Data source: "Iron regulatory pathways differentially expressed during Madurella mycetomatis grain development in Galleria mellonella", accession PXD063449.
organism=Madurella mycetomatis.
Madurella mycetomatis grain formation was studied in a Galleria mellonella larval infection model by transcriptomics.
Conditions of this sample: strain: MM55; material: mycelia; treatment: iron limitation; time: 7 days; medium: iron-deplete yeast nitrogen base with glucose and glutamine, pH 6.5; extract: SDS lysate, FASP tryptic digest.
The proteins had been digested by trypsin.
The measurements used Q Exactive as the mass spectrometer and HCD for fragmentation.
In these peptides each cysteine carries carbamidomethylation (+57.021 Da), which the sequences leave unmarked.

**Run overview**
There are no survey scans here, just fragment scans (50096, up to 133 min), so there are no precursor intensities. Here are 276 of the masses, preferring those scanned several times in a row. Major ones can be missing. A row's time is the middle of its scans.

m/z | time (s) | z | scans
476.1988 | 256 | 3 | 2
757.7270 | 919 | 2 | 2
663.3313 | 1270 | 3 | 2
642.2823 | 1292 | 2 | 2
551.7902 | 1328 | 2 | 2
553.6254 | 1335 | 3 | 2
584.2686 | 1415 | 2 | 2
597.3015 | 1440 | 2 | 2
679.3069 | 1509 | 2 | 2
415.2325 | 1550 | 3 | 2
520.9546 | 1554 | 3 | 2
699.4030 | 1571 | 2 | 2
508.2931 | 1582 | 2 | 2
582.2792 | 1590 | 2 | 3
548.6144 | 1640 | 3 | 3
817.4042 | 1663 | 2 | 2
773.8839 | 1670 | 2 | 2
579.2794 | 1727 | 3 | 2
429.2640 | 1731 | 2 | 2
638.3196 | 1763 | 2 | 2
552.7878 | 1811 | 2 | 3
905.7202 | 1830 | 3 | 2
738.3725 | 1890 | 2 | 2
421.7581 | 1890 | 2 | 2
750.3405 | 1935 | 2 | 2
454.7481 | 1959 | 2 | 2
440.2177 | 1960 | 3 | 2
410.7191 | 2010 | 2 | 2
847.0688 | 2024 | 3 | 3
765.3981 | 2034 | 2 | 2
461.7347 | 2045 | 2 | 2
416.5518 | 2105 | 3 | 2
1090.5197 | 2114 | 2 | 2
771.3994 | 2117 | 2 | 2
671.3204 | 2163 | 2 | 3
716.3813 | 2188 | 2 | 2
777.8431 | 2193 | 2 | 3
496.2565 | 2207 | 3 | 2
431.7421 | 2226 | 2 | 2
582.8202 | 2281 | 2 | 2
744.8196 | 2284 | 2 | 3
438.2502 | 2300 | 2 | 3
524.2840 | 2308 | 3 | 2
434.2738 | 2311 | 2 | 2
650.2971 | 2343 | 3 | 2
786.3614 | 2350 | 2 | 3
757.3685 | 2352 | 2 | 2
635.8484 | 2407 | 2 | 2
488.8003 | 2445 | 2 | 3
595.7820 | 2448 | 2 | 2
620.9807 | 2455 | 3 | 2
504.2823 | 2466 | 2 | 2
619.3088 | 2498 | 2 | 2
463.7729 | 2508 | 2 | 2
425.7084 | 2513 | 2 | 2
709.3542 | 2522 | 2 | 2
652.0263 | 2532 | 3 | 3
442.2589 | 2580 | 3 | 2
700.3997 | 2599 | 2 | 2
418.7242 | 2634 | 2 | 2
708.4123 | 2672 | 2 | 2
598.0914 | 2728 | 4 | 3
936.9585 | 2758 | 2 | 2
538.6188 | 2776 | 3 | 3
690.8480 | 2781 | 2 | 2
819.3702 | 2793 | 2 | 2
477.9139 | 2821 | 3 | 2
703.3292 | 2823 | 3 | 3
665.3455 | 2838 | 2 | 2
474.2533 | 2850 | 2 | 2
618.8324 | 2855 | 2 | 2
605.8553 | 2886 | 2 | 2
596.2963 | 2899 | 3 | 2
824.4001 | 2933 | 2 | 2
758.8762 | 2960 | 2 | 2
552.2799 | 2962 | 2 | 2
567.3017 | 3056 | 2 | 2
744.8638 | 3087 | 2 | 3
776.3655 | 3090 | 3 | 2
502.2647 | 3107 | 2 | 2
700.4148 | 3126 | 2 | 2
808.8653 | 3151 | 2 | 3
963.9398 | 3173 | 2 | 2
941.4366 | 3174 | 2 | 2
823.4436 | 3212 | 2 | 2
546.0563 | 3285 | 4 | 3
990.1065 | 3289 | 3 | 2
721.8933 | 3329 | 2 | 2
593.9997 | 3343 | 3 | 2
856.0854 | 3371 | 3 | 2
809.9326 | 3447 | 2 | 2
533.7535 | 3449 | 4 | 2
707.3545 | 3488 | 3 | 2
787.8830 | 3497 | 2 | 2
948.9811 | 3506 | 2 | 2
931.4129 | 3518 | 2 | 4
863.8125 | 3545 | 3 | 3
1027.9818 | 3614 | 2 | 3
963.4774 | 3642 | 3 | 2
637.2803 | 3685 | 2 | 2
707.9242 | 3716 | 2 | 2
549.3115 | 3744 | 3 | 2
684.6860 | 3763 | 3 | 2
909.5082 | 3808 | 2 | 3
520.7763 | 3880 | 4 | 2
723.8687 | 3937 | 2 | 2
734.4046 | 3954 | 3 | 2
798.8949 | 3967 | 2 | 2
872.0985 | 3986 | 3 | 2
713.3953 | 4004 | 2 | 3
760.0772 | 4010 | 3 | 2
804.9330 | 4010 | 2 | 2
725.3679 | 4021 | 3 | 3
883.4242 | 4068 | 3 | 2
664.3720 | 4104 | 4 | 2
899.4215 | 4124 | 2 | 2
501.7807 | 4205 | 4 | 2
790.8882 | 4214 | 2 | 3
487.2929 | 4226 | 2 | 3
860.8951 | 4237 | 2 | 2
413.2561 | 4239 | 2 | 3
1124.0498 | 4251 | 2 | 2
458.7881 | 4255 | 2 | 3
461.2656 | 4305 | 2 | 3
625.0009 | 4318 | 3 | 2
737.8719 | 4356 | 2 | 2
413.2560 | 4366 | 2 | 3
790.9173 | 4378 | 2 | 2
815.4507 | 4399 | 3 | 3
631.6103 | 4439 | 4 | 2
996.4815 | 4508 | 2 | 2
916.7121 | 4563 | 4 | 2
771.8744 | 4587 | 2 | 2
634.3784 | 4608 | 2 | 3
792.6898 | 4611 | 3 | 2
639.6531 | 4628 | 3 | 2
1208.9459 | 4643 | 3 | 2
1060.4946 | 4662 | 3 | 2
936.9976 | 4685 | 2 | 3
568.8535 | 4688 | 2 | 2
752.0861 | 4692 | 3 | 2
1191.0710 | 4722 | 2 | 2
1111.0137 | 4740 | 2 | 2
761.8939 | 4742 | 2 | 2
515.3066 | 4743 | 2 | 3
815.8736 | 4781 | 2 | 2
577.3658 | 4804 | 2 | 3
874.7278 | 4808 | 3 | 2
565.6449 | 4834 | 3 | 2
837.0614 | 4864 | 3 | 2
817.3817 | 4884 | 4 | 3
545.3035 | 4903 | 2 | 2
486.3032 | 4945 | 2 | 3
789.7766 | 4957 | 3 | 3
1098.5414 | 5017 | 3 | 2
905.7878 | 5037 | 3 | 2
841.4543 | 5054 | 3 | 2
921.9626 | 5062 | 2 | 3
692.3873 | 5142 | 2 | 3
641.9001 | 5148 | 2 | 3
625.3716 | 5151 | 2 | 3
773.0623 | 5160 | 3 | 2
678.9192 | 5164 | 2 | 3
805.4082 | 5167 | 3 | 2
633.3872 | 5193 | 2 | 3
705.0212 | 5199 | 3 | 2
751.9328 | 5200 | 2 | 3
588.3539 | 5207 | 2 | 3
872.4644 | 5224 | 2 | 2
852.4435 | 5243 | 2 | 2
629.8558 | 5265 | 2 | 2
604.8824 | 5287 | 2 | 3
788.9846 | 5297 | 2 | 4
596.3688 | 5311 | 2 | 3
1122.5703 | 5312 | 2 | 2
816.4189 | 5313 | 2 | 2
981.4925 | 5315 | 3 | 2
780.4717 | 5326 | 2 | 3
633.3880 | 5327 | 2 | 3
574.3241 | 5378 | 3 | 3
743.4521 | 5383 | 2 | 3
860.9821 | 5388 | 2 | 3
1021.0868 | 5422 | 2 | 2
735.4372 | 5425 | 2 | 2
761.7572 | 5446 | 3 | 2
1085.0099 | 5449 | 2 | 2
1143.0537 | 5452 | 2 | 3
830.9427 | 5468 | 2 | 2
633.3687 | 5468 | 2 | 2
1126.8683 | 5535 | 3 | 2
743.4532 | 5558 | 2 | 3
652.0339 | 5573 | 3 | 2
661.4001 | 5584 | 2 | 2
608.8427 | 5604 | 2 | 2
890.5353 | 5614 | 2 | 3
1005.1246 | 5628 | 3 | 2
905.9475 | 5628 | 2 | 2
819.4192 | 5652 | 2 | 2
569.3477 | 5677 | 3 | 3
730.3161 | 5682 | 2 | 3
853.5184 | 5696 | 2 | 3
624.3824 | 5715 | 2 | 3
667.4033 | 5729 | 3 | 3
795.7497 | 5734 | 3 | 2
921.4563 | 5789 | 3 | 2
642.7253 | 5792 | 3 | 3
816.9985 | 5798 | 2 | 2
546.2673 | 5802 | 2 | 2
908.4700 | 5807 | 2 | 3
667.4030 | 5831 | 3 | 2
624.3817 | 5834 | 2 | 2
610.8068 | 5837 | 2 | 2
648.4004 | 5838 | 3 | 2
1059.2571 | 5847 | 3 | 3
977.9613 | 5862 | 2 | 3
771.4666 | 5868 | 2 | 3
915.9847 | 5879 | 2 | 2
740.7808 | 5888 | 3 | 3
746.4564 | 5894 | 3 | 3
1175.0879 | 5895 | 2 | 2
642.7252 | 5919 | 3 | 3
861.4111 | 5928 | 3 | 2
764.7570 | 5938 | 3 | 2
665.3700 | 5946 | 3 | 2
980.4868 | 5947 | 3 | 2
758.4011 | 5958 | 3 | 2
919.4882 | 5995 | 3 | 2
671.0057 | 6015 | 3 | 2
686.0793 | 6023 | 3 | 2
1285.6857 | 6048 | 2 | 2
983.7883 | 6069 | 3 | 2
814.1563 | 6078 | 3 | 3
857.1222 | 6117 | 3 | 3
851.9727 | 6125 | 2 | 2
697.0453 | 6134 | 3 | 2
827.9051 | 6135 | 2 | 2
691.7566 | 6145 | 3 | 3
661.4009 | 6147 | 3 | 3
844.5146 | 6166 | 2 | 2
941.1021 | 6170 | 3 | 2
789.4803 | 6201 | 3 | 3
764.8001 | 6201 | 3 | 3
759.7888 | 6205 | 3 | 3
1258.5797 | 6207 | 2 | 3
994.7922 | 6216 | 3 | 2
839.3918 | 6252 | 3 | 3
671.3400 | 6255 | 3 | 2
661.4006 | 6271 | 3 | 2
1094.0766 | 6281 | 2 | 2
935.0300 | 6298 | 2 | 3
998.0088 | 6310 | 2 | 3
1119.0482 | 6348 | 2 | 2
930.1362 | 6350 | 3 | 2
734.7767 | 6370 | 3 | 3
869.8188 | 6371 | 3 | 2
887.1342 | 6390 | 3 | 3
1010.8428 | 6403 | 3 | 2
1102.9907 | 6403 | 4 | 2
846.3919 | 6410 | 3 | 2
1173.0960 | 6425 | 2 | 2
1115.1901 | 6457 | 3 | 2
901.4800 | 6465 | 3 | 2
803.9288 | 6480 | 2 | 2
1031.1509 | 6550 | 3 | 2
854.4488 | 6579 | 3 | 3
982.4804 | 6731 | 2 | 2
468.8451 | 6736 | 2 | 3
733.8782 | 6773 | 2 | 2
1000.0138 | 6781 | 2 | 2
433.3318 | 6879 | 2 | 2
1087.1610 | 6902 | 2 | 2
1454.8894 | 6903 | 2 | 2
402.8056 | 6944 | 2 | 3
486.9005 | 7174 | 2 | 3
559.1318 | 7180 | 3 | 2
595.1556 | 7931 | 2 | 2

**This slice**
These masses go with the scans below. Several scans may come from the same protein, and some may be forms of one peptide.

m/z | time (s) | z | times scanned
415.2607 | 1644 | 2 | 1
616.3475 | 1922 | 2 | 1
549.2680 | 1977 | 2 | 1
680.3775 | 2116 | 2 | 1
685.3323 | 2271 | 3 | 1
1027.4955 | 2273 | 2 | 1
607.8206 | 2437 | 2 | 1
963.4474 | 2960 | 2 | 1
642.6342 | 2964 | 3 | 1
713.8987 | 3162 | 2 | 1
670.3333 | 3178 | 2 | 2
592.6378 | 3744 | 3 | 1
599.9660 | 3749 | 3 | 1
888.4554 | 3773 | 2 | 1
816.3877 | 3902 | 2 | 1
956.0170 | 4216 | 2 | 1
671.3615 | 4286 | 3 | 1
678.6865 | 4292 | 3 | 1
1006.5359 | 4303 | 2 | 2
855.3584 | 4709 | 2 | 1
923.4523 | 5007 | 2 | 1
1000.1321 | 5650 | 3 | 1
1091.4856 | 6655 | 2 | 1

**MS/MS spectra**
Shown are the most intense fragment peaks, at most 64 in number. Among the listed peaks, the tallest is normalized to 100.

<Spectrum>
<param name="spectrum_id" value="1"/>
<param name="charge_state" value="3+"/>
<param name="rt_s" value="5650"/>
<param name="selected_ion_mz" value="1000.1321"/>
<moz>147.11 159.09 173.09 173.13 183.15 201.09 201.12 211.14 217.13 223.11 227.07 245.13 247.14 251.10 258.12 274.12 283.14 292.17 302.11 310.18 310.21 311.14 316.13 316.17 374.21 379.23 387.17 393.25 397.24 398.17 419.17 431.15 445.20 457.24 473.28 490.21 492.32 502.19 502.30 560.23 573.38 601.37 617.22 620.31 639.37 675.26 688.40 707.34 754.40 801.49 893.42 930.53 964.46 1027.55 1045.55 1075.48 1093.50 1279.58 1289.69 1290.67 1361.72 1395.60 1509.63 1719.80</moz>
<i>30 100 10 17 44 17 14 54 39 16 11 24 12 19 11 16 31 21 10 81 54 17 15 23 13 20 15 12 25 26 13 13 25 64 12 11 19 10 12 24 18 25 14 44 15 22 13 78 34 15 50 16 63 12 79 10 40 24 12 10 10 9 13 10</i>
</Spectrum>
Ions assigned:
147.11 y(1)
159.09 immonium W
173.09 internal AE-CO
173.13 internal SI-CO
183.15 internal PI-CO
201.09 internal AE
201.12 internal SI
211.14 internal PI
217.13 internal PF-CO
223.11 internal SY-CO
245.13 internal PF
251.10 internal SY
258.12 internal AW
274.12 internal WS
283.14 internal YF-CO
292.17 b(2)
302.11 internal DW
310.18 y(2)
310.21 internal PIV
311.14 internal YF
316.13 internal WE
316.17 internal PFA
374.21 internal YPI
387.17 internal WEA
397.24 internal PIVS
398.17 internal SYF
457.24 y(3)
473.28 internal YPIV
502.19 internal DWEA
502.30 b(4)
560.23 internal PFAED
601.37 b(5)
620.31 y(4)
639.37 internal PIVSIE
675.26 internal PFAEDD
688.40 b(6)
707.34 y(5)
801.49 b(7)
893.42 y(6)
930.53 b(8)
964.46 y(7)
1027.55 b(9)-H2O
1045.55 b(9)
1075.48 y(8)-H2O
1093.50 y(8)
1279.58 y(9)
1289.69 b(11)
1509.63 y(11)
1719.80 b(15)
Peptide candidates:
1. KYPIVSIEDPFAEDDWEAWSYFYK (secure, 99%)
From: Enolase (MMYC01_204193, A0A175W3F4)

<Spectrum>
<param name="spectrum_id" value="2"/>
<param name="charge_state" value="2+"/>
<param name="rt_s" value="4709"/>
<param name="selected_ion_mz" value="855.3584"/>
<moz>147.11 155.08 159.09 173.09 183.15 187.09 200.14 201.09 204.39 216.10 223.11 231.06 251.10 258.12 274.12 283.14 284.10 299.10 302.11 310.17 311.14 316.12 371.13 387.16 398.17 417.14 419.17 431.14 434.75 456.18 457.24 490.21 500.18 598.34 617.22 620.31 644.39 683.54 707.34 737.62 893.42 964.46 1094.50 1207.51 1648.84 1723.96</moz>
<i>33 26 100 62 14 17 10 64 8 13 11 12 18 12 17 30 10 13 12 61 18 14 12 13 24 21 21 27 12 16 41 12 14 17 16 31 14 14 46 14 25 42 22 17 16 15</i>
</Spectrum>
Relative to scan 1, the neutral mass is about 1288.67 Da lighter. The peaks in common include that scan's y(1), y(2), y(3), y(4), y(5), y(6) and y(7).
Ions assigned:
147.11 y(1)
159.09 immonium W
173.09 a(2)
201.09 b(2)
223.11 internal SY-CO
231.06 internal DD
251.10 internal SY
258.12 internal AW
274.12 internal WS
283.14 internal YF-CO
302.11 internal DW
310.17 y(2)
311.14 internal YF
387.16 internal WEA
398.17 internal SYF
417.14 internal DDW
431.14 b(4)
457.24 y(3)
617.22 b(5)
620.31 y(4)
707.34 y(5)
893.42 y(6)
964.46 y(7)
Peptide candidates:
1. AEDDWEAWSYFYK (secure, 99%)
From: Enolase (MMYC01_204193, A0A175W3F4)

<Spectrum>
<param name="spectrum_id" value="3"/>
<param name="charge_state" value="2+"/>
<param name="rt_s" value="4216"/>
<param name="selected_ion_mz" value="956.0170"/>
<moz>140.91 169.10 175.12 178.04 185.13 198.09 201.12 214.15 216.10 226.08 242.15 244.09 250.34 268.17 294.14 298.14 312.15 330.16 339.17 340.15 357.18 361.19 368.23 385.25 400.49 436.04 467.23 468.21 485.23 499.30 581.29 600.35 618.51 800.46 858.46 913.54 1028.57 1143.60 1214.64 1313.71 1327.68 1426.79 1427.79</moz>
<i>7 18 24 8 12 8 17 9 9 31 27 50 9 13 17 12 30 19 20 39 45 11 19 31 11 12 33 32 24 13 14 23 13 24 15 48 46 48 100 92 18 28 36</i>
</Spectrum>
Ions assigned:
175.12 y(1)
201.12 internal TV
214.15 internal IQ-CO
216.10 a(2)
226.08 b(2)-H2O
242.15 internal IQ
244.09 b(2)
312.15 internal DLT-H2O
330.16 internal DLT
339.17 b(3)-H2O
340.15 b(3)-NH3
357.18 b(3)
368.23 y(3)-NH3
385.25 y(3)
467.23 b(4)-H2O
468.21 b(4)-NH3
485.23 b(4)
499.30 y(4)
581.29 b(5)-NH3
600.35 y(5)
800.46 y(7)
913.54 y(8)
1028.57 y(9)
1143.60 y(10)
1214.64 y(11)
1313.71 y(12)
1426.79 y(13)
1427.79 y(13) M+1
Peptide candidates:
1. QDIQIVADDLTVTNPLR (secure, 99%)
From: Enolase (MMYC01_204193, A0A175W3F4)

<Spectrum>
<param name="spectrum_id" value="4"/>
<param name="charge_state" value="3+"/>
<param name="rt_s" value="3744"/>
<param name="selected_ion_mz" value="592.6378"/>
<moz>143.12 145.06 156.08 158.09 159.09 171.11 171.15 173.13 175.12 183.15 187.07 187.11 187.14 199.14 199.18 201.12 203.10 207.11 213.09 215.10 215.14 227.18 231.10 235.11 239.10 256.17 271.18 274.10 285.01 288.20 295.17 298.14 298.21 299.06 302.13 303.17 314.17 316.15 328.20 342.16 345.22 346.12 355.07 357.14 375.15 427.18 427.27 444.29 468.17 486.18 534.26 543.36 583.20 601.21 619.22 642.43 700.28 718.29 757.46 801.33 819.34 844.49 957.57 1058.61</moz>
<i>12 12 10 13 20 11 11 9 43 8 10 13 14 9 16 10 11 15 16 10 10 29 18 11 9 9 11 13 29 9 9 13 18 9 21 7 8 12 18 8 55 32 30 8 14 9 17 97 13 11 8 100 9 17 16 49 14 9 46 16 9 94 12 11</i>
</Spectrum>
Ions assigned:
143.12 internal GI-CO
145.06 b(2)
158.09 y(1)-NH3
171.11 internal GI
171.15 internal VV-CO
173.13 internal VT-CO
175.12 y(1)
187.07 internal GE
187.11 internal DV-CO
187.14 internal TI-CO
199.14 internal VV
201.12 internal VT
203.10 internal ET-CO
213.09 internal ET-H2O
215.10 internal DV
215.14 internal TI
231.10 internal ET
256.17 internal VVG
271.18 y(2)-NH3
274.10 b(3)
288.20 y(2)
298.14 internal DVT-H2O
298.21 internal VVV
302.13 internal SDV
314.17 internal DVV
316.15 internal DVT
328.20 y(3)-NH3
345.22 y(3)
346.12 internal TED
357.14 b(4)-H2O
375.15 b(4)
427.27 y(4)-NH3
444.29 y(4)
486.18 b(5)-H2O
543.36 y(5)
601.21 b(6)-H2O
619.22 b(6)
642.43 y(6)
700.28 b(7)-H2O
718.29 b(7)
757.46 y(7)
801.33 b(8)-H2O
819.34 b(8)
844.49 y(8)
957.57 y(9)
1058.61 y(10)
Peptide candidates:
1. SGETEDVTISDVVVGIR (secure, 99%)
From: Enolase (MMYC01_204193, A0A175W3F4)

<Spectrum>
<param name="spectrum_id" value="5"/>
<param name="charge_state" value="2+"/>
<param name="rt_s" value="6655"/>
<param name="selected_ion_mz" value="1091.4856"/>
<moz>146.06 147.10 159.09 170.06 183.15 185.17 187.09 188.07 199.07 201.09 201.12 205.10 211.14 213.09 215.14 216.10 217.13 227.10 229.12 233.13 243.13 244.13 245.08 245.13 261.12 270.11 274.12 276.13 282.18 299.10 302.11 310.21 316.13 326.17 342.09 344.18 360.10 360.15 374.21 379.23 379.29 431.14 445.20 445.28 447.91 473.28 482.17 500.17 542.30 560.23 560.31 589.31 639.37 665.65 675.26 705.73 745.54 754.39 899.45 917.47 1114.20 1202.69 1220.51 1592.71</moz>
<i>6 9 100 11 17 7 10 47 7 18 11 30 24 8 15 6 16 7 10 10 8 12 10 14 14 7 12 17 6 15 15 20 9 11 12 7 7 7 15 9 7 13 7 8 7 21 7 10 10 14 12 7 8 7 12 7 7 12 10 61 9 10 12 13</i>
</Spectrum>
Ions assigned:
159.09 immonium W
187.09 y(1)-H2O
205.10 y(1)
233.13 a(2)
261.12 b(2)
276.13 y(2)
310.21 internal PIV
342.09 internal EDD-H2O
360.10 internal EDD
374.21 b(3)
431.14 internal AEDD
445.28 a(4)
473.28 b(4)
542.30 b(5)-H2O
560.23 internal PFAED
560.31 b(5)
675.26 internal PFAEDD
899.45 b(8)-H2O
917.47 b(8)
Peptide candidates:
1. YPIVSIEDPFAEDDWEAW (probable, 90%)
From: Enolase (MMYC01_204193, A0A175W3F4)

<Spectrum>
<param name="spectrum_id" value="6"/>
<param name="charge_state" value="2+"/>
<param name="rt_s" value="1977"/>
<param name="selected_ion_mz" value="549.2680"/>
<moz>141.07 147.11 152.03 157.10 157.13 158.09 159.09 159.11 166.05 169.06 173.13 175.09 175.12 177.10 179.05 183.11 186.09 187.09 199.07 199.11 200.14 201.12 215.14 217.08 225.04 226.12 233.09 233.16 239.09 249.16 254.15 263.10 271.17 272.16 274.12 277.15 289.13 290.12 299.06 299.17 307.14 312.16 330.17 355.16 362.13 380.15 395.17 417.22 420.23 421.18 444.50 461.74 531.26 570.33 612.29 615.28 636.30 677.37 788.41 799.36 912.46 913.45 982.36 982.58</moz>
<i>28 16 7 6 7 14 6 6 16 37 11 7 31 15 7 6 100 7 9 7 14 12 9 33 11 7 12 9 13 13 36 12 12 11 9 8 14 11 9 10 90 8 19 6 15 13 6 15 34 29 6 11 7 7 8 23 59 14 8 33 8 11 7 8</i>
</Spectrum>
Ions assigned:
147.11 y(1)
158.09 a(2)
169.06 b(2)-NH3
186.09 b(2)
199.07 internal SE-H2O
217.08 internal SE
249.16 internal LY-CO
271.17 a(3)
274.12 internal LC
277.15 internal LY
289.13 y(2)-H2O
290.12 y(2)-NH3
299.17 b(3)
307.14 y(2)
312.16 internal SEL-H2O
330.17 internal SEL
362.13 internal YSE-H2O
380.15 internal YSE
420.23 y(3)
531.26 y(4)-H2O
636.30 y(5)
799.36 y(6)
Peptide candidates:
1. ANLYSELCK (secure, 99%)
From: Enolase (MMYC01_204193, A0A175W3F4)

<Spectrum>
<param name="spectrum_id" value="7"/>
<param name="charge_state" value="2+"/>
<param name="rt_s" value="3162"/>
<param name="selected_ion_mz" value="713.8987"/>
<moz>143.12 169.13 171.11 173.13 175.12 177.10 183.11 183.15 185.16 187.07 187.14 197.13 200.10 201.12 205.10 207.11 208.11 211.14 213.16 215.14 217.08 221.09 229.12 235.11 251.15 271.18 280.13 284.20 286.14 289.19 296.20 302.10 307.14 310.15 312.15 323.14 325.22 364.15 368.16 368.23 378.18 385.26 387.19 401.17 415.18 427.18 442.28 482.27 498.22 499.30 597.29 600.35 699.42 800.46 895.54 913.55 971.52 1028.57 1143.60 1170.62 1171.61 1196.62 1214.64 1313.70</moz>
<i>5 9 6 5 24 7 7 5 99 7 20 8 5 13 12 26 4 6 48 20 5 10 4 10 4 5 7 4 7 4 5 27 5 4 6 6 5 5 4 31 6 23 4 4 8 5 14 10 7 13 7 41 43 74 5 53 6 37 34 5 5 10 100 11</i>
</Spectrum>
Compared with scan 3, the neutral mass is about 484.24 Da lighter. Recurring here: that scan's y(4), y(5), y(7), y(8), y(9), y(10), y(11) and y(12).
Ions assigned:
143.12 internal VA-CO
171.11 internal VA
173.13 internal TV-CO
175.12 y(1)
183.11 internal TV-H2O
183.15 internal PL-CO
185.16 a(2)
187.07 internal AD
187.14 internal LT-CO
197.13 internal LT-H2O
201.12 internal TV
211.14 internal PL
213.16 b(2)
215.14 internal LT
229.12 internal DL
271.18 y(2)-NH3
284.20 b(3)
286.14 internal VAD
302.10 internal ADD
368.23 y(3)-NH3
385.26 y(3)
401.17 internal VADD
415.18 internal ADDL
482.27 y(4)-NH3
499.30 y(4)
600.35 y(5)
699.42 y(6)
800.46 y(7)
895.54 y(8)-H2O
913.55 y(8)
1028.57 y(9)
1143.60 y(10)
1196.62 y(11)-H2O
1214.64 y(11)
1313.70 y(12)
Peptide candidates:
1. IVADDLTVTNPLR (secure, 99%)
From: Enolase (MMYC01_204193, A0A175W3F4)

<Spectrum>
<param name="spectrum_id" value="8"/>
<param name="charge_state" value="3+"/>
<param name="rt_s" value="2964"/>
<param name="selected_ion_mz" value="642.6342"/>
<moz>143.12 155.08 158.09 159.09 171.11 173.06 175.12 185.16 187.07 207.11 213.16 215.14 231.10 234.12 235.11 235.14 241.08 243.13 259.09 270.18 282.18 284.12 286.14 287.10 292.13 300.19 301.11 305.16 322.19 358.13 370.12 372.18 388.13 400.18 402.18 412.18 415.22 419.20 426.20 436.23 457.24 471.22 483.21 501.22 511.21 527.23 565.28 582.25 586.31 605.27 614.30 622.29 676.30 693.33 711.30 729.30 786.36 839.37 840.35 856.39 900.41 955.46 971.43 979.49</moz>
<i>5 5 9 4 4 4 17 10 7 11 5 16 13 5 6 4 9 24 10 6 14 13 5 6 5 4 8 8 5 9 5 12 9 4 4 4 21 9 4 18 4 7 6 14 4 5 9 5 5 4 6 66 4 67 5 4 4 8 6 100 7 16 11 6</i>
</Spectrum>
Ions assigned:
143.12 internal LG-CO
158.09 y(1)-NH3
171.11 internal LG
173.06 internal GD
175.12 y(1)
187.07 internal GE
207.11 internal YA-CO
215.14 a(2)
231.10 internal EE-CO
235.11 internal YA
241.08 internal EE-H2O
243.13 b(2)
259.09 internal EE
286.14 internal LGD
287.10 internal GDN
292.13 internal YAG
301.11 internal DNA
305.16 y(2)-NH3
322.19 y(2)
358.13 internal GDNA
370.12 internal EEE-H2O
372.18 b(3)
388.13 internal EEE
400.18 internal LGDN
419.20 y(3)-NH3
436.23 y(3)
483.21 b(4)-H2O
501.22 b(4)
565.28 y(4)
586.31 a(5)
605.27 y(5)-NH3
614.30 b(5)
622.29 y(5)
676.30 y(6)-NH3
693.33 y(6)
786.36 b(7)
839.37 y(7)-NH3
856.39 y(7)
955.46 y(8)
971.43 b(9)
Peptide candidates:
1. IEEELGDNAVYAGENFR (secure, 99%)
From: Enolase (MMYC01_204193, A0A175W3F4)

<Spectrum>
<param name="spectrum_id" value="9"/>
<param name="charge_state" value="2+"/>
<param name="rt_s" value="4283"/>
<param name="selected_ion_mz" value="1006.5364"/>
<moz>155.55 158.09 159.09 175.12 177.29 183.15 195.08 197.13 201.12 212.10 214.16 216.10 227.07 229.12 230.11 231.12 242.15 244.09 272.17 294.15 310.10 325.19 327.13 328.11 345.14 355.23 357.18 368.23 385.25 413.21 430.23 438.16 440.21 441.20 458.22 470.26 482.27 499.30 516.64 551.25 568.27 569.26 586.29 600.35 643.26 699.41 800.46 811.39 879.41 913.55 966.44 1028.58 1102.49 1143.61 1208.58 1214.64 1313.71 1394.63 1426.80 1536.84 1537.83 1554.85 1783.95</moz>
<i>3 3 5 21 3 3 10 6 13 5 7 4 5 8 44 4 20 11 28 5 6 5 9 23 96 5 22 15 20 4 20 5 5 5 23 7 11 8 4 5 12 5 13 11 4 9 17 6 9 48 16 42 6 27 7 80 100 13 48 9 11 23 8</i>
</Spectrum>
Compared with scan 3, the neutral mass is about 101.04 Da heavier. The peaks in common include scan 3's y(5), y(7), y(8), y(9), y(10), y(11), y(12) and y(13). Moved by the same mass: scan 3's b(2) to 345.14 (b(3) here), b(3) to 458.22 (b(4) here).
Ions assigned:
158.09 y(1)-NH3
175.12 y(1)
201.12 internal TV
212.10 b(2)-H2O
214.16 internal IQ-CO
216.10 internal TN
229.12 internal DI
230.11 b(2)
242.15 internal IQ
244.09 internal QD
325.19 internal NPL
327.13 b(3)-H2O
328.11 b(3)-NH3
345.14 b(3)
355.23 internal IQI
357.18 internal QDI
368.23 y(3)-NH3
385.25 y(3)
430.23 a(4)
440.21 b(4)-H2O
441.20 b(4)-NH3
458.22 b(4)
470.26 internal DIQI
482.27 y(4)-NH3
499.30 y(4)
568.27 b(5)-H2O
569.26 b(5)-NH3
586.29 b(5)
600.35 y(5)
699.41 y(6)
800.46 y(7)
913.55 y(8)
1028.58 y(9)
1143.61 y(10)
1214.64 y(11)
1313.71 y(12)
1426.80 y(13)
1536.84 y(14)-H2O
1537.83 y(14)-NH3
1554.85 y(14)
Peptide candidates:
1. TQDIQIVADDLTVTNPLR (secure, 99%)
From: Enolase (MMYC01_204193, A0A175W3F4)

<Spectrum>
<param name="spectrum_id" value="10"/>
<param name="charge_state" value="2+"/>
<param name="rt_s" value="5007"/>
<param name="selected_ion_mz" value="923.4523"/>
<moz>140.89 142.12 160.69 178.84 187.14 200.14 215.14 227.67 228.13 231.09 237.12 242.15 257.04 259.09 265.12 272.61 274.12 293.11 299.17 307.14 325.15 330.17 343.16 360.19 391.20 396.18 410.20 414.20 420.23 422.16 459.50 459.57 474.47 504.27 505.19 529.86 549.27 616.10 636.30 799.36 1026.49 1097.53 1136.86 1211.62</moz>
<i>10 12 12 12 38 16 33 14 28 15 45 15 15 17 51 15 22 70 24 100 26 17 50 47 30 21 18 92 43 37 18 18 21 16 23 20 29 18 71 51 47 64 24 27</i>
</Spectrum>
Relative to scan 6, the neutral mass is about 748.37 Da heavier. Shared peaks include that scan's y(2), y(3) and y(6).
Ions assigned:
187.14 a(2)
215.14 b(2)
299.17 internal LAN
307.14 y(2)
330.17 internal SEL
360.19 b(3)-H2O
391.20 internal NLY
420.23 y(3)
422.16 internal YEE
549.27 y(4)
799.36 y(6)
1026.49 y(8)
1097.53 y(9)
Peptide candidates:
1. LTYEELANLYSELCK (secure, 99%)
From: Enolase (MMYC01_204193, A0A175W3F4)

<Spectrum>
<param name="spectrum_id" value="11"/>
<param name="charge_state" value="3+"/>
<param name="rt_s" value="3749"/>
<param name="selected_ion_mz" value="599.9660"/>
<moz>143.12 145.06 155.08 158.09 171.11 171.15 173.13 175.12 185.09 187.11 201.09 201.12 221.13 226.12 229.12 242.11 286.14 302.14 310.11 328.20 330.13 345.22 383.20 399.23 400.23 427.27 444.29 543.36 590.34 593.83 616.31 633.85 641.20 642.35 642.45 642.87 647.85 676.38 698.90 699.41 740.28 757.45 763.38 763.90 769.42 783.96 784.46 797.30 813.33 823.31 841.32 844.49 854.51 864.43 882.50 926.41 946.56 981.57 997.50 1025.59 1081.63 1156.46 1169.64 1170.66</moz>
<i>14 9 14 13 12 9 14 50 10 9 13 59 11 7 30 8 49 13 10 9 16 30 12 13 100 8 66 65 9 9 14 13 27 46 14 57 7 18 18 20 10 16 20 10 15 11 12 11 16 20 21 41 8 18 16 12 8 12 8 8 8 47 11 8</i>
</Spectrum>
Compared with scan 4, this peptide measures about 21.98 Da heavier. Shared peaks include that scan's b(2), y(1), y(3), y(4), y(5), y(7) and y(8). Moved by the same mass: that scan's b(6) to 641.20, b(7) to 740.28, b(8) to 841.32.
Ions assigned:
145.06 b(2)
158.09 y(1)-NH3
175.12 y(1)
302.14 internal SDV
328.20 y(3)-NH3
345.22 y(3)
427.27 y(4)-NH3
444.29 y(4)
543.36 y(5)
641.20 b(6)
647.85 y(12)^2+
740.28 b(7)
757.45 y(7)
813.33 a(8)
823.31 b(8)-H2O
841.32 b(8)
844.49 y(8)
1156.46 b(11)
Peptide candidates:
1. SGETEDVTISDVVVGIR plus a sodium ion in place of a proton (+21.982 Da), site not determined (probable, 90%)
From: Enolase (MMYC01_204193, A0A175W3F4)

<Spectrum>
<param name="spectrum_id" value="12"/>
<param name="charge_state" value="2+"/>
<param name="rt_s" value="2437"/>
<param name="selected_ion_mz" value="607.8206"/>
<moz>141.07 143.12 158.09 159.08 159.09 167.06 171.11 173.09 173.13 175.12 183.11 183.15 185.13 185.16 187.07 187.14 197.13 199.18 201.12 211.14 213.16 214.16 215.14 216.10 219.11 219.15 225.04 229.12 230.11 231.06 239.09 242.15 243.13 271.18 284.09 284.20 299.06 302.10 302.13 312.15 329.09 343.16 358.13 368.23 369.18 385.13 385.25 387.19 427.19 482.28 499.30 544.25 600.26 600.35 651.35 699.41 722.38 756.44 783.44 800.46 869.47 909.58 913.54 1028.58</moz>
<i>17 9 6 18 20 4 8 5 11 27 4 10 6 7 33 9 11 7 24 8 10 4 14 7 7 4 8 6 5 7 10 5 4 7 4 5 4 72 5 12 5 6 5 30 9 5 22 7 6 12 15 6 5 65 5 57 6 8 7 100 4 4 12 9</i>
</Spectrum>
Against scan 7, the neutral mass is about 212.16 Da lighter. Shared peaks include scan 7's y(1), y(3), y(4), y(5), y(6), y(7) and y(9).
Ions assigned:
158.09 y(1)-NH3
159.08 a(2)
173.13 internal TV-CO
175.12 y(1)
183.11 internal TV-H2O
183.15 internal PL-CO
187.07 b(2)
187.14 internal LT-CO
197.13 internal LT-H2O
201.12 internal TV
211.14 internal PL
215.14 internal LT
216.10 internal TN
229.12 internal DL
231.06 internal DD
271.18 y(2)-NH3
284.09 b(3)-H2O
302.10 b(3)
368.23 y(3)-NH3
385.25 y(3)
482.28 y(4)-NH3
499.30 y(4)
600.35 y(5)
699.41 y(6)
783.44 y(7)-NH3
800.46 y(7)
1028.58 y(9)
Peptide candidates:
1. ADDLTVTNPLR (secure, 99%)
From: Enolase (MMYC01_204193, A0A175W3F4)

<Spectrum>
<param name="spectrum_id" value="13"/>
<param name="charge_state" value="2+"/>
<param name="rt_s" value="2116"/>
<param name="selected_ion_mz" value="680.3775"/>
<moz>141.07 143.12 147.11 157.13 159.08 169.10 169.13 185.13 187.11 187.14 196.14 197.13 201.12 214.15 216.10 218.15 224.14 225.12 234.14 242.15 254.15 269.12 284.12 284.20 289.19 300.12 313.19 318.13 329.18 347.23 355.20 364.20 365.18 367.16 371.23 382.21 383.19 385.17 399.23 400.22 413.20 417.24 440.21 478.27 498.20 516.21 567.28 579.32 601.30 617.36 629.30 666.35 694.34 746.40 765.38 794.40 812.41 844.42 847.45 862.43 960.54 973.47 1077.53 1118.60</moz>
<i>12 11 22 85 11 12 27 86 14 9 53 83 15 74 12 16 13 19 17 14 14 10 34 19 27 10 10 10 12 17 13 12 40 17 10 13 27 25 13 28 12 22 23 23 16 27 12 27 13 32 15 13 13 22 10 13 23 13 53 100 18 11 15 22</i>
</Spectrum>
Ions assigned:
147.11 y(1)
201.12 y(2)-NH3
214.15 a(2)
218.15 y(2)
224.14 b(2)-H2O
225.12 b(2)-NH3
242.15 b(2)
289.19 y(3)
300.12 internal TES-H2O
313.19 internal IQA
318.13 internal TES
329.18 internal SIQ
382.21 b(4)-H2O
383.19 b(4)-NH3
399.23 y(4)-H2O
400.22 b(4)
417.24 y(4)
617.36 y(6)
746.40 y(7)
812.41 b(8)-H2O
847.45 y(8)
960.54 y(9)
1118.60 y(11)
Peptide candidates:
1. QIGTLTESIQAAK (secure, 99%)
From: Enolase (MMYC01_204193, A0A175W3F4)

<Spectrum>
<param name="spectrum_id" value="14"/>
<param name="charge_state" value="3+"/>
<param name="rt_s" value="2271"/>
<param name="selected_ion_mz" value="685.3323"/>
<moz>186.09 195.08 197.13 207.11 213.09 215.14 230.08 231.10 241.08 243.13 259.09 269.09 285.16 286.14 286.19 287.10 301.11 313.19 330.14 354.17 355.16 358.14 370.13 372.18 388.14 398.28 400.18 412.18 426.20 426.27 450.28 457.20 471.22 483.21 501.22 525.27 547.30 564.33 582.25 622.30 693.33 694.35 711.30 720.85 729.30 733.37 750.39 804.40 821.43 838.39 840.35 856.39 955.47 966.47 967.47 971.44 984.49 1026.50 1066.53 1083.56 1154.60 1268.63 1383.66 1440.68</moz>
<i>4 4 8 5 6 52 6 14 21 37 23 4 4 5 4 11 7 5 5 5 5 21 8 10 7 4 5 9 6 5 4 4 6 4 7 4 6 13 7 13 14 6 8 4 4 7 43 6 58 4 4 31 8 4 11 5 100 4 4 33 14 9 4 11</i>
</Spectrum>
Relative to scan 8, this peptide measures about 128.09 Da heavier. The peaks in common include that scan's b(2), b(3), b(4) and b(9). Shifted by that mass: that scan's y(2) to 450.28 (y(3) here), y(3) to 564.33 (y(4) here), y(5) to 750.39 (y(6) here), y(6) to 821.43 (y(7) here), y(7) to 984.49 (y(8) here).
Ions assigned:
186.09 internal NA
215.14 a(2)
230.08 internal DN
231.10 internal EE-CO
241.08 internal EE-H2O
243.13 b(2)
259.09 internal EE
285.16 internal NAV
286.14 internal LGD
286.19 y(2)-NH3
287.10 internal GDN
301.11 internal DNA
354.17 b(3)-H2O
358.14 internal GDNA
370.13 internal EEE-H2O
372.18 b(3)
388.14 internal EEE
400.18 internal LGDN
450.28 y(3)
483.21 b(4)-H2O
501.22 b(4)
547.30 y(4)-NH3
564.33 y(4)
720.85 y(13)^2+
733.37 y(6)-NH3
750.39 y(6)
804.40 y(7)-NH3
821.43 y(7)
966.47 y(8)-H2O
967.47 y(8)-NH3
971.44 b(9)
984.49 y(8)
1066.53 y(9)-NH3
1083.56 y(9)
1154.60 y(10)
1268.63 y(11)
1383.66 y(12)
1440.68 y(13)
Peptide candidates:
1. IEEELGDNAVYAGENFRK (secure, 99%)
From: Enolase (MMYC01_204193, A0A175W3F4)

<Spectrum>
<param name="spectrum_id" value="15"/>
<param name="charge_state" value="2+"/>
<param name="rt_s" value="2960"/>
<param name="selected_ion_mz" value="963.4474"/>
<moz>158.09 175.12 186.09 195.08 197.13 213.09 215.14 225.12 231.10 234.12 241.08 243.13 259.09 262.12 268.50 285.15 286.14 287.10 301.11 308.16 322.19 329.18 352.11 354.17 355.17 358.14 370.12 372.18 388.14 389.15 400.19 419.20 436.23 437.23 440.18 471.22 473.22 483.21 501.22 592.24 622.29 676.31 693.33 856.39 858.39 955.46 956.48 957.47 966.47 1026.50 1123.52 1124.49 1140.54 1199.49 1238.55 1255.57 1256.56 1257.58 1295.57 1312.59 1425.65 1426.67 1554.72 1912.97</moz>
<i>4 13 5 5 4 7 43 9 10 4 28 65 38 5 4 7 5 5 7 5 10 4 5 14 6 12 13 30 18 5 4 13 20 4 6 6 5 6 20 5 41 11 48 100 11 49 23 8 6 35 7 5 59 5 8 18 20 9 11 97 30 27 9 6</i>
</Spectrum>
The same neutral mass as scan 8, at another charge and at about the same time. Shared peaks include that scan's b(4), y(1), y(2), y(3), y(5), y(6), y(7) and y(8).
Ions assigned:
158.09 y(1)-NH3
175.12 y(1)
186.09 internal NA
215.14 a(2)
225.12 b(2)-H2O
231.10 internal EE-CO
234.12 internal NF-CO
241.08 internal EE-H2O
243.13 b(2)
259.09 internal EE
262.12 internal NF
285.15 internal NAV
286.14 internal LGD
287.10 internal GDN
301.11 internal DNA
322.19 y(2)
354.17 b(3)-H2O
358.14 internal GDNA
370.12 internal EEE-H2O
372.18 b(3)
388.14 internal EEE
400.19 internal LGDN
419.20 y(3)-NH3
436.23 y(3)
483.21 b(4)-H2O
501.22 b(4)
622.29 y(5)
676.31 y(6)-NH3
693.33 y(6)
856.39 y(7)
955.46 y(8)
1026.50 y(9)
1123.52 y(10)-NH3
1140.54 y(10)
1238.55 y(11)-NH3
1255.57 y(11)
1295.57 y(12)-NH3
1312.59 y(12)
1554.72 y(14)
Peptide candidates:
1. IEEELGDNAVYAGENFR (secure, 99%)
From: Enolase (MMYC01_204193, A0A175W3F4)

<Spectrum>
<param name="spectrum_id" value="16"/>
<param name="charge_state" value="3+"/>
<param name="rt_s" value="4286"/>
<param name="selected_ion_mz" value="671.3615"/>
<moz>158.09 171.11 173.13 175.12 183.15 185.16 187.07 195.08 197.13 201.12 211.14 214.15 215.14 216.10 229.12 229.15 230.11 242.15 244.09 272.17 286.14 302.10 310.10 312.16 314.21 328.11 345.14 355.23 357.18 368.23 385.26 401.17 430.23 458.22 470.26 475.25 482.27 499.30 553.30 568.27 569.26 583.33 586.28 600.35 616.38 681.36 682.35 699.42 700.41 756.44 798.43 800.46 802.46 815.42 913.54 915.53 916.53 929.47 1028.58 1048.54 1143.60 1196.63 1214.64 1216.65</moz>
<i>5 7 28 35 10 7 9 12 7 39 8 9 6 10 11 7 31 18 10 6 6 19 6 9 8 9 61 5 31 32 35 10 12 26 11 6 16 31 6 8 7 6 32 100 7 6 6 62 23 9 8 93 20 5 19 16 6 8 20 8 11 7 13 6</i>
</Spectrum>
Same neutral mass as scan 9, at another charge and at about the same time. Recurring here: scan 9's y(4), y(5), y(6), y(7), y(8), y(9), y(10) and y(11).
Ions assigned:
158.09 y(1)-NH3
171.11 internal VA
173.13 internal TV-CO
175.12 y(1)
183.15 internal PL-CO
187.07 internal AD
197.13 internal LT-H2O
201.12 internal TV
211.14 internal PL
214.15 internal IQ-CO
215.14 internal LT
216.10 internal TN
229.12 internal DI
230.11 b(2)
242.15 internal IQ
244.09 internal QD
286.14 internal VAD
302.10 internal ADD
314.21 internal LTV
328.11 b(3)-NH3
345.14 b(3)
355.23 internal IQI
357.18 internal QDI
368.23 y(3)-NH3
385.26 y(3)
401.17 internal VADD
430.23 a(4)
458.22 b(4)
470.26 internal DIQI
482.27 y(4)-NH3
499.30 y(4)
568.27 b(5)-H2O
586.28 b(5)
600.35 y(5)
681.36 b(6)-H2O
682.35 b(6)-NH3
699.42 y(6)
798.43 b(7)
800.46 y(7)
913.54 y(8)
1028.58 y(9)
1143.60 y(10)
1196.63 y(11)-H2O
1214.64 y(11)
Peptide candidates:
1. TQDIQIVADDLTVTNPLR (secure, 99%)
From: Enolase (MMYC01_204193, A0A175W3F4)

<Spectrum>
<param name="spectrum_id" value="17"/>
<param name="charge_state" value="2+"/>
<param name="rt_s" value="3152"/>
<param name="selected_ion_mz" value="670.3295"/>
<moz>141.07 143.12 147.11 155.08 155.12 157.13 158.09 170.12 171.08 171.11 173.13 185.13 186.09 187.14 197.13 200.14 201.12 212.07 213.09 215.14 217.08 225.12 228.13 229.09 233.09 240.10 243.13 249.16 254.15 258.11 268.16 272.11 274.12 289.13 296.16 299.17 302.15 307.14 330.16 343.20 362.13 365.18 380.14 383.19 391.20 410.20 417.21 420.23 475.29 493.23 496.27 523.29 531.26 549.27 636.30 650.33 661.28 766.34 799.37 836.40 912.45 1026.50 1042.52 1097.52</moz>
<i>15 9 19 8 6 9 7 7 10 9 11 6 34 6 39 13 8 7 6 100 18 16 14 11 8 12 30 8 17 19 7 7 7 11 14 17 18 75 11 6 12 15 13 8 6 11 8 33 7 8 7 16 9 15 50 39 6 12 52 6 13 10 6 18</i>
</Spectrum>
Compared with scan 6, this peptide measures about 242.12 Da heavier. The peaks in common include scan 6's y(1), y(2), y(3), y(5) and y(6).
Ions assigned:
147.11 y(1)
157.13 internal LA-CO
158.09 internal AN-CO
185.13 internal LA
186.09 internal AN
200.14 internal NL-CO
215.14 a(2)
217.08 internal SE
225.12 b(2)-H2O
228.13 internal NL
243.13 b(2)
274.12 internal LC
289.13 y(2)-H2O
296.16 b(3)-H2O
299.17 internal LAN
307.14 y(2)
330.16 internal SEL
362.13 internal YSE-H2O
380.14 internal YSE
391.20 internal NLY
410.20 b(4)-H2O
420.23 y(3)
493.23 internal LYSE
523.29 b(5)-H2O
531.26 y(4)-H2O
549.27 y(4)
636.30 y(5)
799.37 y(6)
912.45 y(7)
1026.50 y(8)
1097.52 y(9)
Peptide candidates:
1. ELANLYSELCK (secure, 99%)
From: Enolase (MMYC01_204193, A0A175W3F4)

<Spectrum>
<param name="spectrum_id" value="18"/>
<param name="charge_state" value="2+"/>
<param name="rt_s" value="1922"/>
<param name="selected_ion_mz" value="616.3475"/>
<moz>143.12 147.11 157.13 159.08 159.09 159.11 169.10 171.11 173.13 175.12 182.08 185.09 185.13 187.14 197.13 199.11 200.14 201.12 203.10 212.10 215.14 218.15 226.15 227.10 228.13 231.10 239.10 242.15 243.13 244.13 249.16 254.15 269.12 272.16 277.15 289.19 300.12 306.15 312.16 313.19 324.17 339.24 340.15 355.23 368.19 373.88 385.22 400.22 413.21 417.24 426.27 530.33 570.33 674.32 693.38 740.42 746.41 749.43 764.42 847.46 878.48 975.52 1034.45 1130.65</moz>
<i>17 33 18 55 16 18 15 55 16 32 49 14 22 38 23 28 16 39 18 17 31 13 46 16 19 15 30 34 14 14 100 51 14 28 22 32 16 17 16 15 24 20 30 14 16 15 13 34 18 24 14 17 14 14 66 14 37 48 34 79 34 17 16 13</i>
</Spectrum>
Compared with scan 13, the neutral mass is about 128.06 Da lighter. The peaks in common include that scan's y(1), y(2), y(3), y(4), y(7) and y(8). Shifted by that mass: scan 13's b(4) to 272.16 (b(3) here).
Ions assigned:
143.12 a(2)
147.11 y(1)
171.11 b(2)
200.14 y(2)-H2O
201.12 y(2)-NH3
218.15 y(2)
254.15 b(3)-H2O
272.16 b(3)
289.19 y(3)
313.19 internal IQA
400.22 y(4)-NH3
417.24 y(4)
530.33 y(5)
746.41 y(7)
847.46 y(8)
Peptide candidates:
1. IGTLTESIQAAK (secure, 99%)
From: Enolase (MMYC01_204193, A0A175W3F4)

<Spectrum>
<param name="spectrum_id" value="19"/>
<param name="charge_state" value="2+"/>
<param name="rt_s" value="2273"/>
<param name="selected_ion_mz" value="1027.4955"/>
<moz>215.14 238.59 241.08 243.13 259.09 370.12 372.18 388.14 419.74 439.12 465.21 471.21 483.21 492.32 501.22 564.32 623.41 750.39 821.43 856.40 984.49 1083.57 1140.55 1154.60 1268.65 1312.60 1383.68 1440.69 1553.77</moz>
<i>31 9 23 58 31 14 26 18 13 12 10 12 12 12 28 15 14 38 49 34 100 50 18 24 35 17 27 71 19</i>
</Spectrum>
Same neutral mass as scan 14, in a different charge state and at about the same time. Recurring here: that scan's y(6), y(7), y(8), y(9), y(10), y(11), y(12) and y(13).
Ions assigned:
215.14 a(2)
241.08 internal EE-H2O
243.13 b(2)
259.09 internal EE
370.12 internal EEE-H2O
372.18 b(3)
388.14 internal EEE
483.21 b(4)-H2O
501.22 b(4)
564.32 y(4)
750.39 y(6)
821.43 y(7)
984.49 y(8)
1083.57 y(9)
1154.60 y(10)
1268.65 y(11)
1383.68 y(12)
1440.69 y(13)
1553.77 y(14)
Peptide candidates:
1. IEEELGDNAVYAGENFRK (secure, 99%)
From: Enolase (MMYC01_204193, A0A175W3F4)

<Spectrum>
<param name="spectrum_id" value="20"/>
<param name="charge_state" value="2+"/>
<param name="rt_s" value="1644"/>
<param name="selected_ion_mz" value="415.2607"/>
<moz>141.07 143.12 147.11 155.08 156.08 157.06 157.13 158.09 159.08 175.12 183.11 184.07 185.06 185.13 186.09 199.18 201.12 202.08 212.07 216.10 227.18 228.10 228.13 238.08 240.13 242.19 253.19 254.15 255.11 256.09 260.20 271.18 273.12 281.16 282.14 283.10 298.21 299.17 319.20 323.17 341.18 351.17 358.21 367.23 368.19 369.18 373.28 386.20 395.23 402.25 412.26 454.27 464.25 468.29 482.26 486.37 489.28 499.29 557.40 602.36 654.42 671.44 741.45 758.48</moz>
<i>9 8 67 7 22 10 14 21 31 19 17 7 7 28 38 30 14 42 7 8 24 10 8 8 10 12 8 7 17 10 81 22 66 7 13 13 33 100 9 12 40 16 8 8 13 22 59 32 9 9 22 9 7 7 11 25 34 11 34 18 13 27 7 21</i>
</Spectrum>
Ions assigned:
141.07 b(2)-H2O
147.11 y(1)
159.08 b(2)
242.19 y(2)-H2O
255.11 b(3)-H2O
256.09 b(3)-NH3
260.20 y(2)
273.12 b(3)
298.21 internal ALL
299.17 internal NAL
373.28 y(3)
386.20 internal SNAL
486.37 y(4)
557.40 y(5)
654.42 y(6)-NH3
671.44 y(6)
741.45 y(7)-NH3
758.48 y(7)
Peptide candidates:
1. ASNALLLK (secure, 99%)
From: Enolase (MMYC01_204193, A0A175W3F4)

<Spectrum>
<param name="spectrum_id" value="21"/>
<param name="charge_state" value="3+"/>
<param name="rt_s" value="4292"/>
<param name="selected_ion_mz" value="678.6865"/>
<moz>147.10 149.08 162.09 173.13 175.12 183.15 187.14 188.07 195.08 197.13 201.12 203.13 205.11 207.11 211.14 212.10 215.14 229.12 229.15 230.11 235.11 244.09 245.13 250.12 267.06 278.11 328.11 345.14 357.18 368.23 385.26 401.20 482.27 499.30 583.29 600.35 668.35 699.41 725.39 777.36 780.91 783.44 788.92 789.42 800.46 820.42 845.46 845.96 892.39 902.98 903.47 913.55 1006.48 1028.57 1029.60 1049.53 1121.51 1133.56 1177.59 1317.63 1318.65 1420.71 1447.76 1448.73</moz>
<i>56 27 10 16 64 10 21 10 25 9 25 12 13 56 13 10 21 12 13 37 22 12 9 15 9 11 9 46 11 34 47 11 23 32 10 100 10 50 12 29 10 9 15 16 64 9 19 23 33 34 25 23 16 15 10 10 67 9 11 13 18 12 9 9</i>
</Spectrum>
Against scan 16, this peptide measures about 21.98 Da heavier. Shared peaks include scan 16's y(1), y(3), y(4), y(5), y(6), y(7), y(8) and y(9).
Ions assigned:
173.13 internal TV-CO
175.12 y(1)
183.15 internal PL-CO
187.14 internal LT-CO
197.13 internal LT-H2O
201.12 internal TV
211.14 internal PL
212.10 b(2)-H2O
215.14 internal LT
229.12 internal DI
230.11 b(2)
244.09 internal QD
328.11 b(3)-NH3
345.14 b(3)
357.18 internal QDI
368.23 y(3)-NH3
385.26 y(3)
482.27 y(4)-NH3
499.30 y(4)
583.29 y(10)^2+
600.35 y(5)
668.35 y(12)^2+
699.41 y(6)
788.92 y(14)^2+
789.42 y(14)^2+ M+1
800.46 y(7)
845.46 y(15)^2+
845.96 y(15)^2+ M+1
902.98 y(16)^2+
913.55 y(8)
1006.48 b(9)
1028.57 y(9)
1121.51 b(10)
1317.63 b(12)-H2O
Peptide candidates:
1. TQDIQIVADDLTVTNPLR and a sodium ion in place of a proton (+21.982 Da), position not fixed by the fragments (probable, 90%)
From: Enolase (MMYC01_204193, A0A175W3F4)

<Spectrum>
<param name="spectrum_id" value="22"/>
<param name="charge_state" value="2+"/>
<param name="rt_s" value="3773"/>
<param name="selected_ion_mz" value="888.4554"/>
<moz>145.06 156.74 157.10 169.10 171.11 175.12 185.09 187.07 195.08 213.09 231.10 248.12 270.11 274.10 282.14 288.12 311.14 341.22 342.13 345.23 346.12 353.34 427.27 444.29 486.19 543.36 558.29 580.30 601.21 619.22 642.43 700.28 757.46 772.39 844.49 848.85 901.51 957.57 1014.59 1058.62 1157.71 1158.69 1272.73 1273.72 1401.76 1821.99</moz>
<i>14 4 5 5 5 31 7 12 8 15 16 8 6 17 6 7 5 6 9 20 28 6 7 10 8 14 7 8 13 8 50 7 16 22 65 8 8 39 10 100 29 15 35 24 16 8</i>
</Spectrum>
The same neutral mass as scan 4, in a different charge state and at about the same time. Shared peaks include scan 4's y(3), y(4), y(5), y(6), y(7), y(8), y(9) and y(10).
Ions assigned:
145.06 b(2)
157.10 internal VG
171.11 internal GI
175.12 y(1)
187.07 internal GE
213.09 internal ET-H2O
231.10 internal ET
270.11 internal GET-H2O
274.10 b(3)
288.12 internal GET
345.23 y(3)
346.12 internal TED
427.27 y(4)-NH3
444.29 y(4)
486.19 b(5)-H2O
543.36 y(5)
601.21 b(6)-H2O
619.22 b(6)
642.43 y(6)
700.28 b(7)-H2O
757.46 y(7)
844.49 y(8)
957.57 y(9)
1058.62 y(10)
1272.73 y(12)
1401.76 y(13)
Peptide candidates:
1. SGETEDVTISDVVVGIR (secure, 99%)
From: Enolase (MMYC01_204193, A0A175W3F4)

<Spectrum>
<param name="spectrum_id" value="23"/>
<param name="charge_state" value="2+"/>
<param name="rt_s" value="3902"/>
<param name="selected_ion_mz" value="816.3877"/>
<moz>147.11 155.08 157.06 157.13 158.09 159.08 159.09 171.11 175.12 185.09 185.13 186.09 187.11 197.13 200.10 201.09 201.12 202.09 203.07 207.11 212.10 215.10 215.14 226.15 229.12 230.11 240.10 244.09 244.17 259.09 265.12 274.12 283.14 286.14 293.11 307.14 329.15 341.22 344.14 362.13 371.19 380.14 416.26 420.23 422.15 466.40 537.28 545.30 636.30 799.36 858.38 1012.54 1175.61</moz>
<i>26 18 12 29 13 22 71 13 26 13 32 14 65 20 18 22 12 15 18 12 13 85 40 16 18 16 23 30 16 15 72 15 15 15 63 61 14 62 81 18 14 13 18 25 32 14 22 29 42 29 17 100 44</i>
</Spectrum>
Relative to scan 10, the neutral mass is about 214.13 Da lighter. Shared peaks include that scan's y(2), y(3) and y(6).
Ions assigned:
147.11 y(1)
265.12 a(2)
293.11 b(2)
307.14 y(2)
420.23 y(3)
422.15 b(3)
636.30 y(5)
799.36 y(6)
Peptide candidates:
1. YEELANLYSELCK (secure, 99%)
From: Enolase (MMYC01_204193, A0A175W3F4)

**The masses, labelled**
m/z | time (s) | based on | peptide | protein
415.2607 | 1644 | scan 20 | ASNALLLK | Enolase (A0A175W3F4)
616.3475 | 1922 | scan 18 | IGTLTESIQAAK | Enolase (A0A175W3F4)
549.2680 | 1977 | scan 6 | ANLYSELCK | Enolase (A0A175W3F4)
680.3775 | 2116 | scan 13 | QIGTLTESIQAAK | Enolase (A0A175W3F4)
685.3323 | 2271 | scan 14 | IEEELGDNAVYAGENFRK | Enolase (A0A175W3F4)
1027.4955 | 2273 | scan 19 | IEEELGDNAVYAGENFRK | Enolase (A0A175W3F4)
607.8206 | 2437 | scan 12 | ADDLTVTNPLR | Enolase (A0A175W3F4)
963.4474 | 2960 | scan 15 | IEEELGDNAVYAGENFR | Enolase (A0A175W3F4)
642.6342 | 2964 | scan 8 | IEEELGDNAVYAGENFR | Enolase (A0A175W3F4)
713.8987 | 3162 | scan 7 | IVADDLTVTNPLR | Enolase (A0A175W3F4)
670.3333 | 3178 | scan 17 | ELANLYSELCK | Enolase (A0A175W3F4)
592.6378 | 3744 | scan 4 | SGETEDVTISDVVVGIR | Enolase (A0A175W3F4)
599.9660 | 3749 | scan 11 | SGETEDVTISDVVVGIR and a sodium ion in place of a proton (+21.982 Da), position not fixed by the fragments | Enolase (A0A175W3F4)
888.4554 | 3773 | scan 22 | SGETEDVTISDVVVGIR | Enolase (A0A175W3F4)
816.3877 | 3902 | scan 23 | YEELANLYSELCK | Enolase (A0A175W3F4)
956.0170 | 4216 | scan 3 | QDIQIVADDLTVTNPLR | Enolase (A0A175W3F4)
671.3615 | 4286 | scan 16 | TQDIQIVADDLTVTNPLR | Enolase (A0A175W3F4)
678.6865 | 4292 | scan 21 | TQDIQIVADDLTVTNPLR + a sodium ion in place of a proton (+21.982 Da) (site open) | Enolase (A0A175W3F4)
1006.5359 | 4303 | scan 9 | TQDIQIVADDLTVTNPLR | Enolase (A0A175W3F4)
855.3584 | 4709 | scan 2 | AEDDWEAWSYFYK | Enolase (A0A175W3F4)
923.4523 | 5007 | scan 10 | LTYEELANLYSELCK | Enolase (A0A175W3F4)
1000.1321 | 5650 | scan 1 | KYPIVSIEDPFAEDDWEAWSYFYK | Enolase (A0A175W3F4)
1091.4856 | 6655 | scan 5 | YPIVSIEDPFAEDDWEAW | Enolase (A0A175W3F4)

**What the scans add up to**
- Scans 1, 2, 3, 4, 5, 6, 7, 8, 9, 10, 11, 12, 13, 14, 15, 16, 17, 18, 19, 20, 21, 22 and 23: 17 peptides of Enolase (MMYC01_204193, A0A175W3F4). These scans cover residues 275-331, 340-347, 350-362, 377-393 and 417-434 of its 438 residues.